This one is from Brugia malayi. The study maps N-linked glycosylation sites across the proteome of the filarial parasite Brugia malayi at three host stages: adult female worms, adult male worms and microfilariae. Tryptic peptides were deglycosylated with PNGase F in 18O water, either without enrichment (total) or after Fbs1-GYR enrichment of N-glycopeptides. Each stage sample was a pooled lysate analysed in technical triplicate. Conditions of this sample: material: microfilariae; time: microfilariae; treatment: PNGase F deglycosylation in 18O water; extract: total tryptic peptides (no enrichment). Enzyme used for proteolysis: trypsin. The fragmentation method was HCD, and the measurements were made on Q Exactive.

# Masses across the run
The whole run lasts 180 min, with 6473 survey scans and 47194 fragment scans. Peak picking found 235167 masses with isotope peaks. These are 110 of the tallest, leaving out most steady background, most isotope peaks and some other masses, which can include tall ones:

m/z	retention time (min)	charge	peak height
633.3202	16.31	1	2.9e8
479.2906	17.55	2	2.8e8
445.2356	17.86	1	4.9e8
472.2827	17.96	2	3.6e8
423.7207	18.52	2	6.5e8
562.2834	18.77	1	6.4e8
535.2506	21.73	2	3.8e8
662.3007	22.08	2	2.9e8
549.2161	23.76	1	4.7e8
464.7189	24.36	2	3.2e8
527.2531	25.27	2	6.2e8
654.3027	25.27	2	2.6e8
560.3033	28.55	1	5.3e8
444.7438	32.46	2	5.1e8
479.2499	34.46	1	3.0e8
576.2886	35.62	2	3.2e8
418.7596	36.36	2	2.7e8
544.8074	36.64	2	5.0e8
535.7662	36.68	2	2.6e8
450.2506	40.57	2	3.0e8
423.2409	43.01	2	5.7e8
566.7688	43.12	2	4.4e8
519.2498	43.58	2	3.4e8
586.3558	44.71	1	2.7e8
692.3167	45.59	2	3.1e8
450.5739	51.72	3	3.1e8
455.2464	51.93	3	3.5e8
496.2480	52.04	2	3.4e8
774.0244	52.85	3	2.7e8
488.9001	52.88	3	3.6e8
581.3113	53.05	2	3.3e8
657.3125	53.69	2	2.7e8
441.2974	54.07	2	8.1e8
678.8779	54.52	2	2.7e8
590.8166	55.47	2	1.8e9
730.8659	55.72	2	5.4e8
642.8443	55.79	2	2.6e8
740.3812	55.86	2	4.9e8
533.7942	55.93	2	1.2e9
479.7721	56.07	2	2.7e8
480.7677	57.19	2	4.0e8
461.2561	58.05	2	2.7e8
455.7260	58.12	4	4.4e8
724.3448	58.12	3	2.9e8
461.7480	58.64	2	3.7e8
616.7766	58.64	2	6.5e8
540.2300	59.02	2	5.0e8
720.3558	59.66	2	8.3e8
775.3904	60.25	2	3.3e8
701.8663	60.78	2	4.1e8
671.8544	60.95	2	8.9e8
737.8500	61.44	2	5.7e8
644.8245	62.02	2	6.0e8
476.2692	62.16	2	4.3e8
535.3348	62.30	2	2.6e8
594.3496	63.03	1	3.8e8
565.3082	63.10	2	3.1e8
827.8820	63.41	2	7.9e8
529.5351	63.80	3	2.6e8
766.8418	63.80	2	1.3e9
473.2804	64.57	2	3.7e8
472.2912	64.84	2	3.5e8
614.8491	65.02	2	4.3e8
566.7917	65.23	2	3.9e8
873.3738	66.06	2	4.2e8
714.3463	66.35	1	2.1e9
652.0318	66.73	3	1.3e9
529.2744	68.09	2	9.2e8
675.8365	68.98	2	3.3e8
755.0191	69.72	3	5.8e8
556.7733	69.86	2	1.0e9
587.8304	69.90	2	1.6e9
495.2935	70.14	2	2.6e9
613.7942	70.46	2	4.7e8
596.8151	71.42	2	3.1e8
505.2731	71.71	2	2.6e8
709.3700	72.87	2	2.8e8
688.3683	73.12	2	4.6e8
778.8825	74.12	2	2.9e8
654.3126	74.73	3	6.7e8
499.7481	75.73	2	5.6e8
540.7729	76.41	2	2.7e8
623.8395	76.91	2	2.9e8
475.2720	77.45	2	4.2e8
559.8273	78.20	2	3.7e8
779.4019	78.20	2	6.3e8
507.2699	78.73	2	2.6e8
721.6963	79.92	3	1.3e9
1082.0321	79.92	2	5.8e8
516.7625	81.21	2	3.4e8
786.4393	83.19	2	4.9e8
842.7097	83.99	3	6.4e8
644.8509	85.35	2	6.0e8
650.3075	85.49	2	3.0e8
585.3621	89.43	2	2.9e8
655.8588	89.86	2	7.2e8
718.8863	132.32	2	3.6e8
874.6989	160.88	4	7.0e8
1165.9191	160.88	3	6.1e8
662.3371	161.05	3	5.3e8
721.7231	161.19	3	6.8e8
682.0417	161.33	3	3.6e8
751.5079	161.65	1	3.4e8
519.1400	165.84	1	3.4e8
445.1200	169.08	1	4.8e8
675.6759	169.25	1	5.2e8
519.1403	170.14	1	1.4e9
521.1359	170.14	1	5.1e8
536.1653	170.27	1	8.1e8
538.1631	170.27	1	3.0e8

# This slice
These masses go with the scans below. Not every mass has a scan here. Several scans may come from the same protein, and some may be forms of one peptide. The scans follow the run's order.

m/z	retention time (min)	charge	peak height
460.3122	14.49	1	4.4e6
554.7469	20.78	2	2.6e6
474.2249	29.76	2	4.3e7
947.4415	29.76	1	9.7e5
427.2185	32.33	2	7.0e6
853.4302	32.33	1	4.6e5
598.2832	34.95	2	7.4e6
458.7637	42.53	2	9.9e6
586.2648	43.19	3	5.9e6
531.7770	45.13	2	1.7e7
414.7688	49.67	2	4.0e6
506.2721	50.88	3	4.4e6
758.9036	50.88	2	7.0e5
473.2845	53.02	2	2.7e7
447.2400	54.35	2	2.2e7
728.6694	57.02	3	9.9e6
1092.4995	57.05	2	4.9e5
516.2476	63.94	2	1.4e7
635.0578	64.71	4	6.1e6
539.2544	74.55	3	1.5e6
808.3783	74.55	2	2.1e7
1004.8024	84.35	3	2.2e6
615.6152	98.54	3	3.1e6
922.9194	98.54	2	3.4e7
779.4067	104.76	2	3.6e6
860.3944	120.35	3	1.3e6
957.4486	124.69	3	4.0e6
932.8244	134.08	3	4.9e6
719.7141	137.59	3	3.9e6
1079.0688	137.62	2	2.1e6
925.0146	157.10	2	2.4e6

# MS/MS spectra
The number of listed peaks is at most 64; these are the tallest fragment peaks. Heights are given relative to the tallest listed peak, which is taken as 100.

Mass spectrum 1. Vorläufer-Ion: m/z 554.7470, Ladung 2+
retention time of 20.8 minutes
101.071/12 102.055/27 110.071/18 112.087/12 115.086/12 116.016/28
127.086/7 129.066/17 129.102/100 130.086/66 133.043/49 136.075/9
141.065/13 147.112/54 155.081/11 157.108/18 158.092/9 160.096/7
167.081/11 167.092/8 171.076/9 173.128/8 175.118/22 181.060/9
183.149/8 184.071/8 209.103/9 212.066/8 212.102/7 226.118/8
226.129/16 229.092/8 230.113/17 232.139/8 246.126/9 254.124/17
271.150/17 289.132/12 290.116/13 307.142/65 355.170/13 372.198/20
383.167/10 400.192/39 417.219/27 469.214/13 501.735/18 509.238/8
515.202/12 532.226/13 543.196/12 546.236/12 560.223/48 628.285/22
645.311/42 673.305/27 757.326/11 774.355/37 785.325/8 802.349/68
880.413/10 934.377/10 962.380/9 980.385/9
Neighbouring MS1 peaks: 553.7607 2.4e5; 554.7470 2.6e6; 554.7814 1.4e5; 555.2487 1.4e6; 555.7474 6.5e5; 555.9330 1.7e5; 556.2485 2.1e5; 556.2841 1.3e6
Peptide call: RNEC[Carbamidomethyl]LEC[Carbamidomethyl]K (almost certain, 99%)
From: Bm2547 (bma-rsp-6.1, A0A1I9GDD9)
Ion assignments:
129.102 → y1-H2O
802.349 → b6
130.086 → y1-NH3
307.142 → y2
147.112 → y1
133.043 → immonium C(cam)
560.223 → b4
645.311 → a5
400.192 → b3
774.355 → a6
102.055 → immonium E
673.305 → b5
372.198 → a3
254.124 → b2-NH3
271.150 → b2
290.116 → y2-NH3
532.226 → a4
289.132 → y2-H2O
546.236 → p-NH3++
112.087 → immonium R-NH3
543.196 → b4-NH3
934.377 → y7-H2O
383.167 → b3-NH3
962.380 → b7
785.325 → b6-NH3

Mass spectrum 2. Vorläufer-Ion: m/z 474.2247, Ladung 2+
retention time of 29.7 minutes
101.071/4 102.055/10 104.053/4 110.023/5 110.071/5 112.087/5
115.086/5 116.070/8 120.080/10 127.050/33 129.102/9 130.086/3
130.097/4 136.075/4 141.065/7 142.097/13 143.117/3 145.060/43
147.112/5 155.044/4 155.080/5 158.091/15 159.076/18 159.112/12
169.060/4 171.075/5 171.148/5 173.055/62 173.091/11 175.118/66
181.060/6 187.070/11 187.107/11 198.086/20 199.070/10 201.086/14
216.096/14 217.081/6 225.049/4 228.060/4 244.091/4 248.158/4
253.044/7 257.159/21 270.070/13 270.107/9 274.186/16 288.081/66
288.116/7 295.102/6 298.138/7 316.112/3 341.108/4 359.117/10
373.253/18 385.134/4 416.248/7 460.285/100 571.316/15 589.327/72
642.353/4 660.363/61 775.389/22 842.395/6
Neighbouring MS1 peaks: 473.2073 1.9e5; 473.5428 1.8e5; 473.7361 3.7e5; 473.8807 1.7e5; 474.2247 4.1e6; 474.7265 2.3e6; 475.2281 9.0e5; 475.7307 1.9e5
Peptide call: DGDAESVVR (almost certain, 99%)
From: BMA-SUP-1 (bma-sup-1, A0A0K0K045)
Ion assignments:
460.285 → y4
589.327 → y5
288.081 → b3
175.118 → y1
173.055 → b2
660.363 → y6
145.060 → a2
775.389 → y7
257.159 → y2-NH3
159.076 → internal DA-CO
373.253 → y3
274.186 → y2
571.316 → y5-H2O
158.091 → y1-NH3
201.086 → internal AE
270.070 → b3-H2O
159.112 → internal SV-CO
187.107 → internal SV
187.070 → internal DA
173.091 → internal AE-CO
199.070 → internal ES-H2O
359.117 → b4
102.055 → immonium E
270.107 → internal AES-H2O
288.116 → internal AES
217.081 → internal ES
112.087 → immonium R-NH3
244.091 → internal GDA
155.044 → b2-H2O
642.353 → y6-H2O
341.108 → b4-H2O
316.112 → internal DAE

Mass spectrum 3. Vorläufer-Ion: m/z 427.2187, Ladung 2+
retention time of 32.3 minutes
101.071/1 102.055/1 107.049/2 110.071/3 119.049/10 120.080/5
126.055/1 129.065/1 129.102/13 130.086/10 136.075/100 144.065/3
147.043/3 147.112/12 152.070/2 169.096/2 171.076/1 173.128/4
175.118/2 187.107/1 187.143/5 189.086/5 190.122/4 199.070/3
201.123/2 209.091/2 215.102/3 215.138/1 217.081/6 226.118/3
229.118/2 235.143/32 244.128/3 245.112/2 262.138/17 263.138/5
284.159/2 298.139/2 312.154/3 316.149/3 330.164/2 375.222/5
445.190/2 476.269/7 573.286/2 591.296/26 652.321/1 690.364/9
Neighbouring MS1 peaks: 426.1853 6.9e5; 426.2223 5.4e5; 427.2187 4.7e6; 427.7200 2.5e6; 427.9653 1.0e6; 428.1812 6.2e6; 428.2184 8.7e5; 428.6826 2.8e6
Peptide call: YVDTLDK (almost certain, 99%)
From: Bm4435 (Bm4435, A0A4E9EYK4)
Ion assignments:
136.075 → immonium Y
235.143 → a2
591.296 → y5
262.138 → y2
129.102 → y1-H2O
147.112 → y1
130.086 → y1-NH3
690.364 → y6
476.269 → y4
217.081 → internal DT
187.143 → internal TL-CO
375.222 → y3
263.138 → b2
189.086 → internal DT-CO
312.154 → internal DTL-H2O
199.070 → internal DT-H2O
244.128 → y2-H2O
316.149 → internal VDT
215.102 → internal VD
298.139 → internal VDT-H2O
245.112 → y2-NH3
445.190 → internal DTLD
573.286 → y5-H2O
201.123 → internal LD-CO
330.164 → internal DTL
229.118 → internal LD
215.138 → internal TL
187.107 → internal VD-CO

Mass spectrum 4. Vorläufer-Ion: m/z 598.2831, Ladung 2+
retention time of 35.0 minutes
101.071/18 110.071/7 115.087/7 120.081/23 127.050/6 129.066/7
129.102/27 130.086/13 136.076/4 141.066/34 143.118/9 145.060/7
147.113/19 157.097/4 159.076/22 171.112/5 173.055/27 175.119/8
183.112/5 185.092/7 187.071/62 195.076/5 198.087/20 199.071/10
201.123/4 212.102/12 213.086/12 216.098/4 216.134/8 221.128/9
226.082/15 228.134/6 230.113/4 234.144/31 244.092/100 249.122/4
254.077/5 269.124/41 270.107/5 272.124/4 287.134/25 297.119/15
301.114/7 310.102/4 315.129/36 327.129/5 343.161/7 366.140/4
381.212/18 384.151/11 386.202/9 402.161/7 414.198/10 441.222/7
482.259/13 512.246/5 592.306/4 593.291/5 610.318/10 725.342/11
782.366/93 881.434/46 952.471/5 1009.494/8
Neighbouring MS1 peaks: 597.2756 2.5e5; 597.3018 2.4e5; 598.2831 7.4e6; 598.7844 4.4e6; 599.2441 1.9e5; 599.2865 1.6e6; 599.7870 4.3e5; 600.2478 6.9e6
Peptide call: AN[Deamidated]GAVGDQTFSK (almost certain, 98%)
From: Bm4435 (Bm4435, A0A4E9EYK4)
Ion assignments:
244.092 → b3
782.366 → y7
187.071 → b2
881.434 → y8
315.129 → b4
234.144 → y2
129.102 → y1-H2O
173.055 → internal N[Deamidated]G
287.134 → a4
120.081 → immonium F
159.076 → a2
147.113 → y1
101.071 → immonium Q
381.212 → y3
226.082 → b3-H2O
297.119 → b4-H2O
482.259 → y4
130.086 → y1-NH3
212.102 → internal QT-H2O
725.342 → y6
610.318 → y5
414.198 → b5
221.128 → internal TF-CO
386.202 → a5
143.118 → internal AV-CO
1009.494 → y10
216.134 → y2-H2O
129.066 → internal GA
301.114 → internal GDQ
145.060 → internal N[Deamidated]G-CO
343.161 → internal N[Deamidated]GAV
402.161 → internal GDQT
441.222 → y8++
228.134 → internal GAV
171.112 → internal AV
952.471 → y9
593.291 → y5-NH3
272.124 → internal VGD
230.113 → internal QT
249.122 → internal TF
592.306 → y5-H2O
216.098 → a3
157.097 → internal VG

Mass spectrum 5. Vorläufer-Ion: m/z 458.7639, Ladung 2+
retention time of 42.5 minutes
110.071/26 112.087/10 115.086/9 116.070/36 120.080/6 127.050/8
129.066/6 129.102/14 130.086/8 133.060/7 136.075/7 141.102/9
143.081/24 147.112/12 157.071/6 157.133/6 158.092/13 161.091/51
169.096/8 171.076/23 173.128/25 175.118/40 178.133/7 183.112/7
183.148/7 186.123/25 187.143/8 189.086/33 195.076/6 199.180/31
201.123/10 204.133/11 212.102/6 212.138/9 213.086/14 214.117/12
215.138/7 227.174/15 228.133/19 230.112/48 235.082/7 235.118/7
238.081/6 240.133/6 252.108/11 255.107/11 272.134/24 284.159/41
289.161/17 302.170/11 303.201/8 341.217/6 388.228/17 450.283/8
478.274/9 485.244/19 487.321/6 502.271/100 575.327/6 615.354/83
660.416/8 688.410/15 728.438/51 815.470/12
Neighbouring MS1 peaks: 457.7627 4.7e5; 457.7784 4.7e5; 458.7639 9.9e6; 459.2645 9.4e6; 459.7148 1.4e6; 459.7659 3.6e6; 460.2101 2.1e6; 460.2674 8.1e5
Peptide call: TSLINVNR (almost certain, 99%)
From: eEF-1B gamma (bma-eef-1g, A0A1P6BXP9)
Ion assignments:
502.271 → y4
615.354 → y5
161.091 → a2
728.438 → y6
284.159 → b3-H2O
175.118 → y1
189.086 → b2
199.180 → internal LI-CO
186.123 → internal NV-CO
173.128 → internal SL-CO
272.134 → y2-NH3
171.076 → b2-H2O
485.244 → y4-NH3
228.133 → internal IN
388.228 → y3
289.161 → y2
227.174 → internal LI
158.092 → y1-NH3
815.470 → y7
214.117 → internal NV
302.170 → b3
112.087 → immonium R-NH3
201.123 → internal SL
183.112 → internal SL-H2O
341.217 → internal LIN

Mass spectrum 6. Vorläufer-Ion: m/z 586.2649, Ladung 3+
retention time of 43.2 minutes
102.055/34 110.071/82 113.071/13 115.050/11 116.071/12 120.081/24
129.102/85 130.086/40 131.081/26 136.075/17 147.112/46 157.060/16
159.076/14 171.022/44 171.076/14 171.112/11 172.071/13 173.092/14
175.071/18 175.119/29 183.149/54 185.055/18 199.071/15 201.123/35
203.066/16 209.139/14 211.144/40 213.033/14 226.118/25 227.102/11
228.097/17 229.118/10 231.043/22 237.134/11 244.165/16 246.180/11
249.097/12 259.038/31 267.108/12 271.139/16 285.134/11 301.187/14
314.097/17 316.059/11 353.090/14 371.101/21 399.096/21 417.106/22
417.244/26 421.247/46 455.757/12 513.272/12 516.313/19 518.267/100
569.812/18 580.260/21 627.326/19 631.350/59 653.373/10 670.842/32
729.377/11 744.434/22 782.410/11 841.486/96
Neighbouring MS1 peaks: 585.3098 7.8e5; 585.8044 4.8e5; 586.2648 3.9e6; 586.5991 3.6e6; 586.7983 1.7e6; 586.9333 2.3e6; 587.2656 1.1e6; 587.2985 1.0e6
Peptide call: C[Pyro-carbamidomethyl]DGTSDIDKEHVGNVK (more likely than not, 75%)
From: Bm4435 (Bm4435, A0A4E9EYK4), if the peptide is right
Ion assignments:
129.102 → y1-H2O
110.071 → immonium H
147.112 → y1
130.086 → y1-NH3
102.055 → immonium E
670.842 → y12++
259.038 → b2
417.244 → y4
231.043 → a2
417.106 → b4
580.260 → p-H2O+++
399.096 → b4-H2O
516.313 → y5
627.326 → y11++
569.812 → y10++
271.139 → internal VGN
455.757 → y8++
513.272 → y9++
246.180 → y2
316.059 → b3
782.410 → y7
653.373 → y6

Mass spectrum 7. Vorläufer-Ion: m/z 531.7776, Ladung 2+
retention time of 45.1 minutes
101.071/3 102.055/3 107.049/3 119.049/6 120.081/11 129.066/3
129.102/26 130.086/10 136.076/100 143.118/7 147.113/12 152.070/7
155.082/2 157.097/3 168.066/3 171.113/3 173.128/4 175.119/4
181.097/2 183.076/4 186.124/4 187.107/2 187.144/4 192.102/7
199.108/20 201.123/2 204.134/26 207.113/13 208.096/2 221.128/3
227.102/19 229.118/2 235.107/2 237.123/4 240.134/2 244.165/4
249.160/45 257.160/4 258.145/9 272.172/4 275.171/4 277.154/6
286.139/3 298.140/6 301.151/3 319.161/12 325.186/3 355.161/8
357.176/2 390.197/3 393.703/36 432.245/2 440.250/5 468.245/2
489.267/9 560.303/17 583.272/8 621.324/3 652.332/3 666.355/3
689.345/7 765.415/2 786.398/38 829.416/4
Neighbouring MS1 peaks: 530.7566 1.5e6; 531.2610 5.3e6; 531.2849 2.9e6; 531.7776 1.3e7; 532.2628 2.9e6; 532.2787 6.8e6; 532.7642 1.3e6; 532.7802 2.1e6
Peptide call: YIPEAGIDGK (almost certain, 99%)
From: Bm4435 (Bm4435, A0A4E9EYK4)
Ion assignments:
136.076 → immonium Y
249.160 → a2
786.398 → y8
393.703 → y8++
204.134 → y2
129.102 → y1-H2O
199.108 → internal PE-CO
227.102 → internal PE
560.303 → y6
147.113 → y1
319.161 → y3
130.086 → y1-NH3
489.267 → y5
355.161 → internal PEAG
583.272 → internal PEAGID
689.345 → y7
143.118 → internal GI-CO
277.154 → b2
298.140 → internal PEA
186.124 → y2-H2O
101.071 → internal AG-CO
129.066 → internal AG
301.151 → y3-H2O
286.139 → internal GID
102.055 → immonium E
171.113 → internal GI
201.123 → internal ID-CO
468.245 → internal PEAGI
229.118 → internal ID
187.107 → y2-NH3
357.176 → internal AGID
432.245 → y4

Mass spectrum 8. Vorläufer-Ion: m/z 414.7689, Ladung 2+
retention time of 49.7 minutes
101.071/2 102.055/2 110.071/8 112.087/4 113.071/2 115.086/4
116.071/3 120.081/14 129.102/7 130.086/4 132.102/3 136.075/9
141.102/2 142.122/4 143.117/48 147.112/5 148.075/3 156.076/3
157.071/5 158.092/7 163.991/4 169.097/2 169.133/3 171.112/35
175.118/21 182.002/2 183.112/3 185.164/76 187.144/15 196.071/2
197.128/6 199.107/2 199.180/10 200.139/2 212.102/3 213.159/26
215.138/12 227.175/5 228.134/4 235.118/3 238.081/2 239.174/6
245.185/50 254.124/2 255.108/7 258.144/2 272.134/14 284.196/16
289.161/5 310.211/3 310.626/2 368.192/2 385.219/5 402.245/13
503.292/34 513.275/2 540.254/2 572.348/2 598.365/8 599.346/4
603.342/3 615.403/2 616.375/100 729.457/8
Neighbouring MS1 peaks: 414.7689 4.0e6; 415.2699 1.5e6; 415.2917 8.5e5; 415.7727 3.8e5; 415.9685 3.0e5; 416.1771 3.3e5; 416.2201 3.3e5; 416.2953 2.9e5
Peptide call: VILTLNR (almost certain, 99%)
From: Bm4435 (Bm4435, A0A4E9EYK4)
Ion assignments:
616.375 → y5
185.164 → a2
503.292 → y4
213.159 → b2
175.118 → y1
187.144 → internal LT-CO
272.134 → y2-NH3
402.245 → y3
215.138 → internal LT
199.180 → internal IL-CO
729.457 → y6
598.365 → y5-H2O
158.092 → y1-NH3
197.128 → internal LT-H2O
289.161 → y2
227.175 → internal IL
385.219 → y3-NH3
599.346 → y5-NH3
112.087 → immonium R-NH3
228.134 → internal LN
200.139 → internal LN-CO

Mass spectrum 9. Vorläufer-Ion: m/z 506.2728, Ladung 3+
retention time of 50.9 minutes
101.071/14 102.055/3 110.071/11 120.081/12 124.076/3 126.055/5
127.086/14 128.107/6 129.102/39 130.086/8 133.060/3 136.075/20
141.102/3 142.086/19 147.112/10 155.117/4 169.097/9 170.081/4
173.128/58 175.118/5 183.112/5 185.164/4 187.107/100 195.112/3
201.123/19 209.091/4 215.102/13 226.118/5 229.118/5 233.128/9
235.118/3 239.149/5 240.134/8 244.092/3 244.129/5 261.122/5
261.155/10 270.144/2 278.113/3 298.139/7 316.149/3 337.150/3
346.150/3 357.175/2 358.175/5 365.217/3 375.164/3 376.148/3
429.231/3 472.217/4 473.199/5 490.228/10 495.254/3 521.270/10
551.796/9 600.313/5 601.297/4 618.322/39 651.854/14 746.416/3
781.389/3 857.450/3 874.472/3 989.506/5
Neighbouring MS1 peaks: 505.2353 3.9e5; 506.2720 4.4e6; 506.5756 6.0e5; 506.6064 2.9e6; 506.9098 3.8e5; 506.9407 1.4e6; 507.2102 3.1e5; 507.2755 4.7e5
Peptide call: DVTVLDQKPPYNK (almost certain, 99%)
From: eEF-1B gamma (bma-eef-1g, A0A1P6BXP9)
Ion assignments:
187.107 → a2
173.128 → internal VT-CO
129.102 → y1-H2O
618.322 → y5
136.075 → immonium Y
201.123 → internal VT
651.854 → y11++
101.071 → immonium Q
215.102 → b2
261.155 → y2
147.112 → y1
521.270 → y4
551.796 → y9++
233.128 → internal PY-CO
130.086 → y1-NH3
298.139 → b3-H2O
183.112 → internal VT-H2O
229.118 → internal LD
244.129 → y2-NH3
358.175 → internal PPY
989.506 → y8
261.122 → internal PY
472.217 → internal PPYN
601.297 → y5-NH3
244.092 → internal DQ
375.164 → internal PYN
278.113 → internal YN
746.416 → y6
195.112 → internal PP
429.231 → y7-NH3++
874.472 → y7
857.450 → y7-NH3
495.254 → y8++
316.149 → b3
357.175 → internal LDQ

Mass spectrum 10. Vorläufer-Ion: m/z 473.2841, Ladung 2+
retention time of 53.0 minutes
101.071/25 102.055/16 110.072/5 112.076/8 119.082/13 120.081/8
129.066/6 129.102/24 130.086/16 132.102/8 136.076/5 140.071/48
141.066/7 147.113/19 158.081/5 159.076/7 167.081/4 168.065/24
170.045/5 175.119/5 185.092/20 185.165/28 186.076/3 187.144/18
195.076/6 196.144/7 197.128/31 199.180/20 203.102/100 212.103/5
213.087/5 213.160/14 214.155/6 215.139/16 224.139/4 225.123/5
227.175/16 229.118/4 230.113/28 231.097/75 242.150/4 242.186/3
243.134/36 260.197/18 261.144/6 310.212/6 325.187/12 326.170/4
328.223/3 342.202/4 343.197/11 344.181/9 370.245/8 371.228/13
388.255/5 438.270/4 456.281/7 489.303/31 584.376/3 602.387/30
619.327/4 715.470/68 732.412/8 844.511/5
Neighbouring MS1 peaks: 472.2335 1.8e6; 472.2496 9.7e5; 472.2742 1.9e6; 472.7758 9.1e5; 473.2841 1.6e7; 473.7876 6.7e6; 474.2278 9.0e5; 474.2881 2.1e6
Peptide call: TELLTQLK (almost certain, 99%)
From: eEF-1B gamma (bma-eef-1g, A0A1P6BXP9)
Ion assignments:
203.102 → a2
231.097 → b2
715.470 → y6
243.134 → internal EL
489.303 → y4
197.128 → internal LT-H2O
602.387 → y5
230.113 → internal TQ
101.071 → immonium Q
129.102 → y1-H2O
199.180 → internal LL-CO
147.113 → y1
187.144 → internal LT-CO
260.197 → y2
215.139 → internal LT
227.175 → internal LL
130.086 → y1-NH3
102.055 → immonium E
371.228 → y3-NH3
325.187 → internal LTQ-H2O
343.197 → internal LTQ
344.181 → b3
370.245 → y3-H2O
456.281 → internal LLTQ
310.212 → internal LLT-H2O
214.155 → internal QL-CO
388.255 → y3
213.087 → b2-H2O
212.103 → internal TQ-H2O
225.123 → internal EL-H2O
844.511 → y7
242.150 → internal QL
326.170 → b3-H2O
242.186 → y2-H2O
328.223 → internal LLT
584.376 → y5-H2O

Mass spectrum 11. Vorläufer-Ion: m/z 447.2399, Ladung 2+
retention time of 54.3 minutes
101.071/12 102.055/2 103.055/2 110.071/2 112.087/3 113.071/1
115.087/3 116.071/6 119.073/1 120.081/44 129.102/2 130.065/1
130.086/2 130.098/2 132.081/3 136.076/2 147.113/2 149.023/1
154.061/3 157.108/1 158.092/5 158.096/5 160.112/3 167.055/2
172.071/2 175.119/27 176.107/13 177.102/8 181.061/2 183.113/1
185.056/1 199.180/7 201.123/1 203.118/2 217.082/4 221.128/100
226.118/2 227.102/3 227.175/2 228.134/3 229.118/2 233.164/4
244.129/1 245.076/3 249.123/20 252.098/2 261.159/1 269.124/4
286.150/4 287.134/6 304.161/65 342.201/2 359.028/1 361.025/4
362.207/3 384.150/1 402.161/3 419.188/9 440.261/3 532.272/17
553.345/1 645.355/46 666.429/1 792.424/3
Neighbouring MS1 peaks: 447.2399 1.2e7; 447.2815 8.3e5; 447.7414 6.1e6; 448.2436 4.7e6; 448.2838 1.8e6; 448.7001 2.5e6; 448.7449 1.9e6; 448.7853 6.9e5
Peptide call: TFLIDER (almost certain, 99%)
From: eEF-1B gamma (bma-eef-1g, A0A1P6BXP9)
Ion assignments:
221.128 → a2
304.161 → y2
645.355 → y5
120.081 → immonium F
175.119 → y1
249.123 → b2
532.272 → y4
419.188 → y3
199.180 → internal LI-CO
287.134 → y2-NH3
158.092 → y1-NH3
217.082 → internal DE-CO
233.164 → internal FL-CO
286.150 → y2-H2O
402.161 → y3-NH3
245.076 → internal DE
112.087 → immonium R-NH3
362.207 → b3
792.424 → y6
229.118 → internal ID
227.175 → internal LI
102.055 → immonium E
342.201 → internal LID
201.123 → internal ID-CO
157.108 → y1-H2O
261.159 → internal FL

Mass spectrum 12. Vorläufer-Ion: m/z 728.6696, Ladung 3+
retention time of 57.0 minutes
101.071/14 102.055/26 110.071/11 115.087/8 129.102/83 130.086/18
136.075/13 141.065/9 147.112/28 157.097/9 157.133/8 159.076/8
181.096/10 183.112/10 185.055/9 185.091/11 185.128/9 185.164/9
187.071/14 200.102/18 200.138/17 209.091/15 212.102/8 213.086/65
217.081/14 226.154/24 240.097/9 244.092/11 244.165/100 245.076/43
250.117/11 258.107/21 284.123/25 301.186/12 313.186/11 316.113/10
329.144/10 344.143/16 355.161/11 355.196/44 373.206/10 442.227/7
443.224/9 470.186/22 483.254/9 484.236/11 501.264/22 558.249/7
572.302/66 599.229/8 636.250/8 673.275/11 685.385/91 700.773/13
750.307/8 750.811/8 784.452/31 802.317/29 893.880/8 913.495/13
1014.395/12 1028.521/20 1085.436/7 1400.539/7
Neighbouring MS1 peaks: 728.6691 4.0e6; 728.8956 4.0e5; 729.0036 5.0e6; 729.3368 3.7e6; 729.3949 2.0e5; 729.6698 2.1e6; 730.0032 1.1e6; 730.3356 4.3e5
Peptide call: AKNEDDEPDAADEVLAQEPK (almost certain, 99%)
From: eEF-1B gamma (bma-eef-1g, A0A1P6BXP9)
Ion assignments:
244.165 → y2
685.385 → y6
129.102 → y1-H2O
572.302 → y5
213.086 → internal PD
355.196 → y3-H2O
245.076 → internal ED
784.452 → y7
802.317 → b7
147.112 → y1
102.055 → immonium E
284.123 → internal PDA
226.154 → y2-H2O
470.186 → internal PDAAD
501.264 → y4
258.107 → internal QE
1028.521 → y9
130.086 → y1-NH3
200.102 → internal AQ
200.138 → b2
344.143 → internal DEV
217.081 → internal ED-CO
187.071 → internal DA
101.071 → immonium Q
700.773 → b13++
913.495 → y8
1014.395 → b9
355.161 → internal QEP
673.275 → b6
185.091 → internal PD-CO
313.186 → internal LAQ
244.092 → internal NE
484.236 → y4-NH3
316.113 → internal ADE
373.206 → y3
329.144 → internal AQE
183.112 → b2-NH3
185.128 → internal LA
240.097 → internal QE-H2O
483.254 → y4-H2O
443.224 → b4
159.076 → internal DA-CO
750.811 → b14++ isotope
636.250 → b12++
599.229 → internal PDAADE
157.133 → internal LA-CO
750.307 → b14++
442.227 → internal LAQE
558.249 → b5
1085.436 → b10
1400.539 → b13

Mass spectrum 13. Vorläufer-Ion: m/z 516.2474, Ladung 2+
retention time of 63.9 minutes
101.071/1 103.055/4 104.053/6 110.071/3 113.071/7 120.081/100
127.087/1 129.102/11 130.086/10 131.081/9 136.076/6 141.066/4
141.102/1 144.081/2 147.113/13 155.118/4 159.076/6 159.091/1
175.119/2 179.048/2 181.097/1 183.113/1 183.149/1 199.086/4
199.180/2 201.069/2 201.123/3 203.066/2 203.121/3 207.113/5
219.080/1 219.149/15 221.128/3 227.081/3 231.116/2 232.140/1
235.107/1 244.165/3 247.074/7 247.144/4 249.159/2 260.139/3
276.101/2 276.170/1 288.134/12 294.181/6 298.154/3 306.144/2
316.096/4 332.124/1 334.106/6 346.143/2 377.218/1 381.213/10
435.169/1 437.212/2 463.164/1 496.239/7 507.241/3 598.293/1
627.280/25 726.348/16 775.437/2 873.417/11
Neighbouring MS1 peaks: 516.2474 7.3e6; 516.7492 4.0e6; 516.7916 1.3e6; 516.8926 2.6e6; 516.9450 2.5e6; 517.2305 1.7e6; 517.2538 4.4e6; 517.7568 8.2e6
Peptide call: GTFVMDSFK (almost certain, 99%)
From: eEF-1B gamma (bma-eef-1g, A0A1P6BXP9)
Ion assignments:
120.081 → immonium F
627.280 → y5
726.348 → y6
219.149 → internal FV-CO
147.113 → y1
288.134 → b3-H2O
129.102 → y1-H2O
873.417 → y7
130.086 → y1-NH3
381.213 → y3
131.081 → a2
496.239 → y4
247.074 → internal MD
294.181 → y2
104.053 → immonium M
159.076 → b2
334.106 → internal MDS
207.113 → internal SF-CO
141.066 → b2-H2O
247.144 → internal FV
316.096 → internal MDS-H2O
203.121 → internal VM-CO
507.241 → p-H2O++
203.066 → internal DS
231.116 → internal VM
437.212 → y7++
306.144 → b3
346.143 → internal VMD
276.170 → y2-H2O
219.080 → internal MD-CO
235.107 → internal SF

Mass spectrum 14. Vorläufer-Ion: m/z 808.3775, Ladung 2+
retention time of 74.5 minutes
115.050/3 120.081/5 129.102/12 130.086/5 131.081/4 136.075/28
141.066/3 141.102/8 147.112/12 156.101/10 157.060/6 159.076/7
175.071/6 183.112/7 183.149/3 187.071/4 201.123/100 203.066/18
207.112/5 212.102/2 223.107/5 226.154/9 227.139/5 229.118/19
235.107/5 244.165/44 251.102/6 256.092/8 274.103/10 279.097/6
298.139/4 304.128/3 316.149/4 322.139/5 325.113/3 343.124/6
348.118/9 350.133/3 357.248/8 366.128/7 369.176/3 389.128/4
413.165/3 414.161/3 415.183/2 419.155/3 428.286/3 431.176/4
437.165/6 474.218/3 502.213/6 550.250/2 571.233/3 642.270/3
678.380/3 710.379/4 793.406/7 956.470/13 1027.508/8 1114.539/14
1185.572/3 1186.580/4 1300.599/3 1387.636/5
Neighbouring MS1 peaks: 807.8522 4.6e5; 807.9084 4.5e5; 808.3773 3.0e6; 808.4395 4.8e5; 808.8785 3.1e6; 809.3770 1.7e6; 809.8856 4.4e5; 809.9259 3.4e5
Peptide call: DISDASAYDSYALPK (almost certain, 99%)
From: 40S ribosomal protein S26 (bma-rps-26, A0A0I9N7T2)
Ion assignments:
201.123 → a2
244.165 → y2
136.075 → immonium Y
229.118 → b2
203.066 → internal SD
1114.539 → y10
956.470 → y8
147.112 → y1
129.102 → y1-H2O
274.103 → internal SDA
348.118 → internal YDS-H2O
226.154 → y2-H2O
1027.508 → y9
357.248 → y3
256.092 → internal SDA-H2O
793.406 → y7
366.128 → internal YDS
159.076 → internal AS
251.102 → internal SY
502.213 → b5
175.071 → internal SD-CO
437.165 → internal SAYD
279.097 → internal YD
223.107 → internal SY-CO
322.139 → internal SAY
207.112 → internal AY-CO
130.086 → y1-NH3
1387.636 → y13
227.139 → y2-NH3
235.107 → internal AY
131.081 → internal AS-CO
431.176 → b4
316.149 → b3
1186.580 → y11 isotope
298.139 → b3-H2O
187.071 → internal DA
428.286 → y4
1185.572 → y11
678.380 → y6
350.133 → internal AYD
571.233 → b6-H2O
304.128 → internal SAY-H2O
474.218 → a5
642.270 → b7-H2O
1300.599 → y12
413.165 → b4-H2O
141.066 → internal AS-H2O

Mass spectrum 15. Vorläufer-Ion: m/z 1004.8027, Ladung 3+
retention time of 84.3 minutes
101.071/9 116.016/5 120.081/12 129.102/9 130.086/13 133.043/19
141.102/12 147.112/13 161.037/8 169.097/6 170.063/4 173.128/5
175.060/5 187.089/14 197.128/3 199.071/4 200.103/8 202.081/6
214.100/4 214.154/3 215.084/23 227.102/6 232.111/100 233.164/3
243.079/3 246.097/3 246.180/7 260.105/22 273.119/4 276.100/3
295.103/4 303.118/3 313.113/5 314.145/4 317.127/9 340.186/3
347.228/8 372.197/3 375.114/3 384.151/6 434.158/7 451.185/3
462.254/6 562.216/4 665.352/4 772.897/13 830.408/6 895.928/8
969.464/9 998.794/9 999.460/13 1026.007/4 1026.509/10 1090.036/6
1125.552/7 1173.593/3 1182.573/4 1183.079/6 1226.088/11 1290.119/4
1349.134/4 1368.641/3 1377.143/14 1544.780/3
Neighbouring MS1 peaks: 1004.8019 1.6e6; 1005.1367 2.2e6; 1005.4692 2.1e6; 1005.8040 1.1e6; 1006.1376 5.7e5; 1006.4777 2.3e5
Peptide call: C[Carbamidomethyl]VGN[Deamidated]QSNAQLFMDGSARPEILSGDDTVK selected as M+2 (highly likely, 85%)
From: Bm4435 (Bm4435, A0A4E9EYK4)
Ion assignments:
232.111 → a2
260.105 → b2
133.043 → a1
130.086 → y1-NH3
147.112 → y1
772.897 → y15++
120.081 → immonium F
1226.088 → y23++
1026.509 → y19++ isotope
129.102 → y1-H2O
969.464 → y18++
101.071 → immonium Q
317.127 → b3
895.928 → y17++
347.228 → y3
200.103 → internal AQ
246.180 → y2
1125.552 → y21++
1183.079 → y22++ isotope
227.102 → internal PE
1090.036 → y20++
462.254 → y4
202.081 → internal SN
830.408 → y16++
1026.007 → y19++
314.145 → internal NAQ
665.352 → y12++
1290.119 → y24++
273.119 → internal SNA
1182.573 → y22++
1173.593 → y11
340.186 → internal PEI
375.114 → internal SGDD
1544.780 → y15
372.197 → internal GSAR

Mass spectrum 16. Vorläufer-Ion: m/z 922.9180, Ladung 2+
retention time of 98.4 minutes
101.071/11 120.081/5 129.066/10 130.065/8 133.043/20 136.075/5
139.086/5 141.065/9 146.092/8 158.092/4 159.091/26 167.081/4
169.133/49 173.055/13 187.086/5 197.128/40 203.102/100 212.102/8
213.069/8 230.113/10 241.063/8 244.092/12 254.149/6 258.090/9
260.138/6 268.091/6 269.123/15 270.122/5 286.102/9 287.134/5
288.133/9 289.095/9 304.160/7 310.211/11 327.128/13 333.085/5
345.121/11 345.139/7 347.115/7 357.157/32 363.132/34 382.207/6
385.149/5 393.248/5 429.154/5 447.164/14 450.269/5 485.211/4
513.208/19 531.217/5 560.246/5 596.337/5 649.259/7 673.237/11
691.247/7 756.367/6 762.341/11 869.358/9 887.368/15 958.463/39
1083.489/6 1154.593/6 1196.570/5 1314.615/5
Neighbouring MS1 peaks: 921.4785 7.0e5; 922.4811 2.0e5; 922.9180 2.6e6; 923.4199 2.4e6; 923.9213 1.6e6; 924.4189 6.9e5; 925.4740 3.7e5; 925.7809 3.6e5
Peptide call: DGATWC[Carbamidomethyl]PVPVIGTQC[Carbamidomethyl]PS (almost certain, 99%)
From: BMA-SUP-1 (bma-sup-1, A0A0K0K045)
Ion assignments:
203.102 → y2
169.133 → internal PV-CO
197.128 → internal PV
958.463 → y9
363.132 → y3
357.157 → internal C[Carbamidomethyl]PV
159.091 → immonium W
133.043 → immonium C(cam)
513.208 → b5-H2O
269.123 → internal GTQ-H2O
887.368 → b8
447.164 → internal GTQC[Carbamidomethyl]
173.055 → b2
327.128 → b4-H2O
244.092 → b3
345.121 → y3-H2O
673.237 → b6-H2O
762.341 → y7
101.071 → immonium Q
310.211 → internal PVI
230.113 → internal TQ
129.066 → internal GA
258.090 → internal C[Carbamidomethyl]P
288.133 → internal TW
289.095 → internal QC[Carbamidomethyl]
869.358 → b8-H2O
212.102 → internal TQ-H2O
345.139 → b4
649.259 → y6
347.115 → internal WC[Carbamidomethyl]
691.247 → b6
260.138 → internal TW-CO
1083.489 → b10
1154.593 → y11
596.337 → internal PVIGTQ
287.134 → internal GTQ
1314.615 → y12
531.217 → b5
270.122 → internal TW-H2O
1196.570 → b11
393.248 → internal PVPV

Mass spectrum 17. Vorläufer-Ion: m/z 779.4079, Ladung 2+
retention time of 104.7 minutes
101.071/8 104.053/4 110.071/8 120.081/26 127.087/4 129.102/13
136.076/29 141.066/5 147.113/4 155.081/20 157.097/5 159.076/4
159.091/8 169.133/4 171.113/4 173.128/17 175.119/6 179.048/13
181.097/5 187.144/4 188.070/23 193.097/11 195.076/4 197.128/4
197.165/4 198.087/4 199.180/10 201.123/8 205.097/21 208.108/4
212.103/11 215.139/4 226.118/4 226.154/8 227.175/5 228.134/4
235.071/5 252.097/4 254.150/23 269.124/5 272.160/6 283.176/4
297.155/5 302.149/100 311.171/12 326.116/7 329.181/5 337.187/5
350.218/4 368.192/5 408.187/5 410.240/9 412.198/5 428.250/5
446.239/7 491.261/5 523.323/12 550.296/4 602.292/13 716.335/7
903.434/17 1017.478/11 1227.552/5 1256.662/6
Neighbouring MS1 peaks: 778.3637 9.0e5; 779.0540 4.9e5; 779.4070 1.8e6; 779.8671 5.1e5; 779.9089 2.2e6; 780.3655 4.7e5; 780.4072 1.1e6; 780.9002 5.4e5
Peptide call: GTIIGVNPGVGYQPW (highly likely, 85%)
From: Bm4435 (Bm4435, A0A4E9EYK4)
Ion assignments:
302.149 → y2
136.076 → immonium Y
254.150 → b3-H2O
205.097 → y1
903.434 → y8
602.292 → internal PGVGYQ
311.171 → internal VNP
523.323 → b6-H2O
1017.478 → y9
101.071 → immonium Q
159.091 → immonium W
1256.662 → b13
272.160 → b3
412.198 → y3-H2O
368.192 → internal GVNP
141.066 → b2-H2O
269.124 → internal NPG
159.076 → b2

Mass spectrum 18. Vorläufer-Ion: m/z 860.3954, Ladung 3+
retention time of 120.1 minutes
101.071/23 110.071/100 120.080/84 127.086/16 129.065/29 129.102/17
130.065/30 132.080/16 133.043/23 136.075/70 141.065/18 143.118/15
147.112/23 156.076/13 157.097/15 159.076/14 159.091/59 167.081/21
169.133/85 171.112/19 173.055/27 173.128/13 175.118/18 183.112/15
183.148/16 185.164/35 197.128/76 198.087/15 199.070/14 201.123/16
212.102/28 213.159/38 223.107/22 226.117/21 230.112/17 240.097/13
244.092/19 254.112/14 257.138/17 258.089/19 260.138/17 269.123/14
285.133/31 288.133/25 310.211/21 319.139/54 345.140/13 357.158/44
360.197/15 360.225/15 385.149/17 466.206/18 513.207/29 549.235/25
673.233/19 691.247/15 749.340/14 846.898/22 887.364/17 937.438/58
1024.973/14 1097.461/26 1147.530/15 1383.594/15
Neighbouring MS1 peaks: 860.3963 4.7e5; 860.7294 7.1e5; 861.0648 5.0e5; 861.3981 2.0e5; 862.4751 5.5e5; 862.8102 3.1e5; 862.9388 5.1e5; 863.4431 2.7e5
Relative to scan 16, this peptide measures about 734.34 Da heavier. Shared peaks include scan 16's b2, b3, b4, b6 and b8. Shifted by that mass: scan 16's y2 to 937.438 (y8 here), y3 to 1097.461 (y9 here), y6 to 1383.594 (y12 here).
Peptide call: DGATWC[Carbamidomethyl]PVPVIGTQC[Carbamidomethyl]PSSSIFHY (almost certain, 99%)
From: BMA-SUP-1 (bma-sup-1, A0A0K0K045)
Ion assignments:
110.071 → immonium H
169.133 → internal PV-CO
120.080 → immonium F
197.128 → internal PV
136.075 → immonium Y
159.091 → immonium W
937.438 → y8
319.139 → y2
357.158 → internal C[Carbamidomethyl]PV
213.159 → internal VI
185.164 → internal VI-CO
285.133 → internal FH
129.065 → internal GA
513.207 → b5-H2O
212.102 → internal TQ-H2O
173.055 → b2
1097.461 → y9
288.133 → internal TW
549.235 → y9++
101.071 → immonium Q
133.043 → immonium C(cam)
846.898 → y15++
310.211 → internal PVI
673.233 → b6-H2O
244.092 → b3
171.112 → internal IG
258.089 → internal C[Carbamidomethyl]P
466.206 → y3
141.065 → internal GT-H2O
230.112 → internal TQ
887.364 → b8
257.138 → internal FH-CO
260.138 → internal TW-CO
201.123 → internal SI
691.247 → b6
143.118 → internal IG-CO
183.112 → internal SI-H2O
1383.594 → y12
1024.973 → y18++
159.076 → internal GT
345.140 → b4
173.128 → internal SI-CO

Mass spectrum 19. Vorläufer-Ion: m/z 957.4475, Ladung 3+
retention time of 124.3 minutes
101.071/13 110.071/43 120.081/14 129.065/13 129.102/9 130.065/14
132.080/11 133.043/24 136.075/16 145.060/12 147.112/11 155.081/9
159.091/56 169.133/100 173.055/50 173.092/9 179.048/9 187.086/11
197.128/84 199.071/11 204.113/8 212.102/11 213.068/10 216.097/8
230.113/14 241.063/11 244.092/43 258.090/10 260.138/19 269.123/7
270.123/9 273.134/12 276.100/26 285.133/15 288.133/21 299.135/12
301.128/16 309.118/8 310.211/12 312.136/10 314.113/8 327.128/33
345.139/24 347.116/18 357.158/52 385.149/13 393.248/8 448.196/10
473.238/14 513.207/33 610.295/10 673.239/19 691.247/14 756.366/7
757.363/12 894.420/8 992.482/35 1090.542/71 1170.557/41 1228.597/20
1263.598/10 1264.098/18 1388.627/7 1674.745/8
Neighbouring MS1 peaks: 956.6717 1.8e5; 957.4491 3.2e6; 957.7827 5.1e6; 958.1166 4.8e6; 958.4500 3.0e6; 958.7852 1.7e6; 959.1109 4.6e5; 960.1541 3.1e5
Relative to scan 18, this peptide measures about 291.16 Da heavier. Shared peaks include scan 18's b2, b3, b4 and b6. Shifted by that mass: scan 18's y2 to 610.295 (y4 here), y3 to 757.363 (y5 here), y8 to 1228.597 (y10 here), y9 to 1388.627 (y11 here), y12 to 1674.745 (y14 here).
Peptide call: DGATWC[Carbamidomethyl]PVPVIGTQC[Carbamidomethyl]PSSSIFHYYK (almost certain, 99%)
From: BMA-SUP-1 (bma-sup-1, A0A0K0K045)
Ion assignments:
169.133 → internal PV-CO
197.128 → internal PV
1090.542 → y19++
159.091 → immonium W
357.158 → internal C[Carbamidomethyl]PV
173.055 → b2
110.071 → immonium H
244.092 → b3
1170.557 → y20++
992.482 → y17++
513.207 → b5-H2O
327.128 → b4-H2O
345.139 → b4
133.043 → immonium C(cam)
288.133 → internal TW
1228.597 → y10
260.138 → internal TW-CO
673.239 → b6-H2O
347.116 → internal WC[Carbamidomethyl]
1264.098 → y21++ isotope
136.075 → immonium Y
301.128 → internal HY
285.133 → internal FH
120.081 → immonium F
473.238 → y3
230.113 → internal TQ
691.247 → b6
129.065 → internal GA
101.071 → immonium Q
273.134 → internal HY-CO
310.211 → internal PVI
757.363 → y5
145.060 → a2
147.112 → y1
212.102 → internal TQ-H2O
610.295 → y4
1263.598 → y21++
448.196 → internal FHY
258.090 → internal C[Carbamidomethyl]P
270.123 → internal TW-H2O
129.102 → y1-H2O
173.092 → internal AT
155.081 → internal AT-H2O
393.248 → internal PVPV
216.097 → a3
894.420 → y15++
1674.745 → y14
1388.627 → y11

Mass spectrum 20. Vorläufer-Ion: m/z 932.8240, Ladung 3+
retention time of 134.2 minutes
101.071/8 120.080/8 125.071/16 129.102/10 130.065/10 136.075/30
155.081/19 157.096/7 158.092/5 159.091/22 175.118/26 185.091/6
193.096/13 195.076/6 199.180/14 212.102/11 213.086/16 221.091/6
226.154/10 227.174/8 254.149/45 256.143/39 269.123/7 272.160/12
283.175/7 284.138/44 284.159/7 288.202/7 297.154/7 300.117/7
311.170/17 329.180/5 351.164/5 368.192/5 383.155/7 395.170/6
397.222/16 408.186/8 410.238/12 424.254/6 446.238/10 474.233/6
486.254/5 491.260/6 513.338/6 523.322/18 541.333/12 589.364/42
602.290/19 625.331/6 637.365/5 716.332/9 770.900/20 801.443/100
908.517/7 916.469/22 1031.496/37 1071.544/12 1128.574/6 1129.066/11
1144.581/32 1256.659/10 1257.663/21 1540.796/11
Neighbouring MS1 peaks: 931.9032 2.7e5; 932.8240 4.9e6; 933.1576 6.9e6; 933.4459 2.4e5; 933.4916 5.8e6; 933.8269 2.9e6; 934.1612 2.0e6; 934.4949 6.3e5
Relative to scan 17, this peptide measures about 1238.65 Da heavier. The peaks in common include that scan's b3 and b13. Shifted by that mass: that scan's y2 to 1540.796 (y13 here).
Peptide call: GTIIGVNPGVGYQPWLLDDPDSTLIR (almost certain, 99%)
From: Bm4435 (Bm4435, A0A4E9EYK4)
Ion assignments:
801.443 → y7
254.149 → b3-H2O
284.138 → internal PW
589.364 → y5
256.143 → internal PW-CO
1031.496 → y9
1144.581 → y10
136.075 → immonium Y
175.118 → y1
916.469 → y8
159.091 → immonium W
1257.663 → y11
770.900 → y13++
155.081 → internal PG
602.290 → internal PGVGYQ
523.322 → b6-H2O
311.170 → internal VNP
397.222 → internal PWL
213.086 → internal DP
199.180 → internal II-CO
193.096 → internal GY-CO
1071.544 → y19++
272.160 → b3
541.333 → b6
212.102 → internal NP
1540.796 → y13
1129.066 → y20++ isotope
129.102 → internal GV-CO
1256.659 → b13
101.071 → immonium Q
227.174 → internal II
269.123 → internal NPG
908.517 → b10
157.096 → internal GV
288.202 → y2
300.117 → internal PDS
513.338 → a6
474.233 → internal PGVGY
625.331 → internal PWLLD
1128.574 → y20++
424.254 → b5-H2O
185.091 → internal DP-CO
221.091 → internal GY
637.365 → b7-H2O
368.192 → internal GVNP
158.092 → y1-NH3

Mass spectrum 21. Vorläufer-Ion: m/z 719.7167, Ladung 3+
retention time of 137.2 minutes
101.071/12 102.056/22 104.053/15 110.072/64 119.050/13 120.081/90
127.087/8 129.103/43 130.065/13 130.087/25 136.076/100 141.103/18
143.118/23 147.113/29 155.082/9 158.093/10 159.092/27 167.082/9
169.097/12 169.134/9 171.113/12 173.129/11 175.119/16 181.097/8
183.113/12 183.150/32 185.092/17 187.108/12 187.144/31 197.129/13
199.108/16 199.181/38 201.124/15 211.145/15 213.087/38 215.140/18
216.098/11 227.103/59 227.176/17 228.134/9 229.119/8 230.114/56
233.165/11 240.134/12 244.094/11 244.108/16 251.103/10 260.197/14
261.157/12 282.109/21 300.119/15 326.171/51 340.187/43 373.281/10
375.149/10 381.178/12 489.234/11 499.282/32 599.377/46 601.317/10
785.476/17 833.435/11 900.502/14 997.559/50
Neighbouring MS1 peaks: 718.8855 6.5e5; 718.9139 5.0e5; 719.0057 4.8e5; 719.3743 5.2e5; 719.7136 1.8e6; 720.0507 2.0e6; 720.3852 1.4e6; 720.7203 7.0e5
Peptide call: LIGWMPIDYAPDSVPEIIK (almost certain, 99%)
From: Bm4435 (Bm4435, A0A4E9EYK4)
Ion assignments:
136.076 → immonium Y
326.171 → internal PID
997.559 → y9
599.377 → y5
340.187 → internal PEI
129.103 → y1-H2O
199.181 → a2
499.282 → y9++
187.144 → y3++
147.113 → y1
159.092 → immonium W
130.087 → y1-NH3
102.056 → immonium E
282.109 → internal PDS-H2O
785.476 → y7
227.176 → b2
104.053 → immonium M
300.119 → internal PDS
260.197 → y2
900.502 → y8
489.234 → internal PIDY
373.281 → y3
601.317 → b5
375.149 → internal GWM

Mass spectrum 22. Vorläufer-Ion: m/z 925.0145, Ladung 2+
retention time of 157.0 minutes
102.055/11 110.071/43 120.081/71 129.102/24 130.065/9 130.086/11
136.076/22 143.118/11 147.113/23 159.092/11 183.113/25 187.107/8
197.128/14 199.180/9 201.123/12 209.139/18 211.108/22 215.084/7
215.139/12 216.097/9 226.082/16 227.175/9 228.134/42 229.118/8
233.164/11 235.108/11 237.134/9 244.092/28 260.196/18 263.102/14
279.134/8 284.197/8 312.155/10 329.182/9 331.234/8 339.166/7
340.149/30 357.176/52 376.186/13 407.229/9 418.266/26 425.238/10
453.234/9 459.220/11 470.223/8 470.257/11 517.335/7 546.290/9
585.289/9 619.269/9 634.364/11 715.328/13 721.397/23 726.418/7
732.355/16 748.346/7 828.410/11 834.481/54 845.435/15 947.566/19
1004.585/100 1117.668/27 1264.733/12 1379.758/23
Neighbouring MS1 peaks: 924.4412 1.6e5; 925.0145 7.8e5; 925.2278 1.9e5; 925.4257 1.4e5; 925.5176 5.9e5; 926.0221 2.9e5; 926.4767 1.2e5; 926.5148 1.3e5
Peptide call: none found

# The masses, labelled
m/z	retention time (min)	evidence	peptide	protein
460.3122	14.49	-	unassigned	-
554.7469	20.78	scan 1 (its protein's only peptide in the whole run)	RNEC[Carbamidomethyl]LEC[Carbamidomethyl]K	bma-rsp-6.1 (rests on one peptide)
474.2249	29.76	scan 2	DGDAESVVR	bma-sup-1
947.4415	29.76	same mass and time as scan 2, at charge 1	DGDAESVVR	bma-sup-1
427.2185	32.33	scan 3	YVDTLDK	Bm4435 (A0A4E9EYK4)
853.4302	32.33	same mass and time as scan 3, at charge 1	YVDTLDK	Bm4435 (A0A4E9EYK4)
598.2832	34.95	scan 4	AN[Deamidated]GAVGDQTFSK	Bm4435 (A0A4E9EYK4)
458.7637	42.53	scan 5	TSLINVNR	bma-eef-1g
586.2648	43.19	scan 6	C[Pyro-carbamidomethyl]DGTSDIDKEHVGNVK (uncertain)	Bm4435 (A0A4E9EYK4), if the peptide is right
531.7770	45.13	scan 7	YIPEAGIDGK	Bm4435 (A0A4E9EYK4)
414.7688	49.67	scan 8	VILTLNR	Bm4435 (A0A4E9EYK4)
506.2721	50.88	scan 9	DVTVLDQKPPYNK	bma-eef-1g
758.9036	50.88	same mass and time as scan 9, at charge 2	DVTVLDQKPPYNK	bma-eef-1g
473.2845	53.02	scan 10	TELLTQLK	bma-eef-1g
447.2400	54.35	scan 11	TFLIDER	bma-eef-1g
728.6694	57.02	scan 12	AKNEDDEPDAADEVLAQEPK	bma-eef-1g
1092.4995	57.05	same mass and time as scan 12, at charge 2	AKNEDDEPDAADEVLAQEPK	bma-eef-1g
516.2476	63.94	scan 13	GTFVMDSFK	bma-eef-1g
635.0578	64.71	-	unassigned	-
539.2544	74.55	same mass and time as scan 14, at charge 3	DISDASAYDSYALPK	bma-rps-26
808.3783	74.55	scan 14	DISDASAYDSYALPK	bma-rps-26
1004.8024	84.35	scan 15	C[Carbamidomethyl]VGN[Deamidated]QSNAQLFMDGSARPEILSGDDTVK selected as M+2	Bm4435 (A0A4E9EYK4)
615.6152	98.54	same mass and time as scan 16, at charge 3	DGATWC[Carbamidomethyl]PVPVIGTQC[Carbamidomethyl]PS	bma-sup-1
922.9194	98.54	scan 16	DGATWC[Carbamidomethyl]PVPVIGTQC[Carbamidomethyl]PS	bma-sup-1
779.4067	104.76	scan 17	GTIIGVNPGVGYQPW	Bm4435 (A0A4E9EYK4)
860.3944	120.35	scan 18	DGATWC[Carbamidomethyl]PVPVIGTQC[Carbamidomethyl]PSSSIFHY	bma-sup-1
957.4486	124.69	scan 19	DGATWC[Carbamidomethyl]PVPVIGTQC[Carbamidomethyl]PSSSIFHYYK	bma-sup-1
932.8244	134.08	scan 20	GTIIGVNPGVGYQPWLLDDPDSTLIR	Bm4435 (A0A4E9EYK4)
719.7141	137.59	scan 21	LIGWMPIDYAPDSVPEIIK	Bm4435 (A0A4E9EYK4)
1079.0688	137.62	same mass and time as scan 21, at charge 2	LIGWMPIDYAPDSVPEIIK	Bm4435 (A0A4E9EYK4)
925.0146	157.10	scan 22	unassigned	-

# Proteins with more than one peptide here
- Scans 2, 16, 18 and 19: 4 peptides of BMA-SUP-1 (bma-sup-1, A0A0K0K045). These scans cover residues 18-26 and 33-57 of its 101 residues.
- Scans 3, 4, 7, 8, 15, 17, 20 and 21: 8 peptides of Bm4435 (Bm4435, A0A4E9EYK4). These scans cover residues 20-31, 89-114, 126-132, 146-173, 202-227 and 255-264 of its 333 residues. Scan 6 may belong here too.
- Scans 5, 9, 10, 11, 12 and 13: 6 peptides of eEF-1B gamma (bma-eef-1g, A0A1P6BXP9). These scans cover residues 27-39, 116-123, 133-139, 165-172, 244-263 and 274-282 of its 423 residues.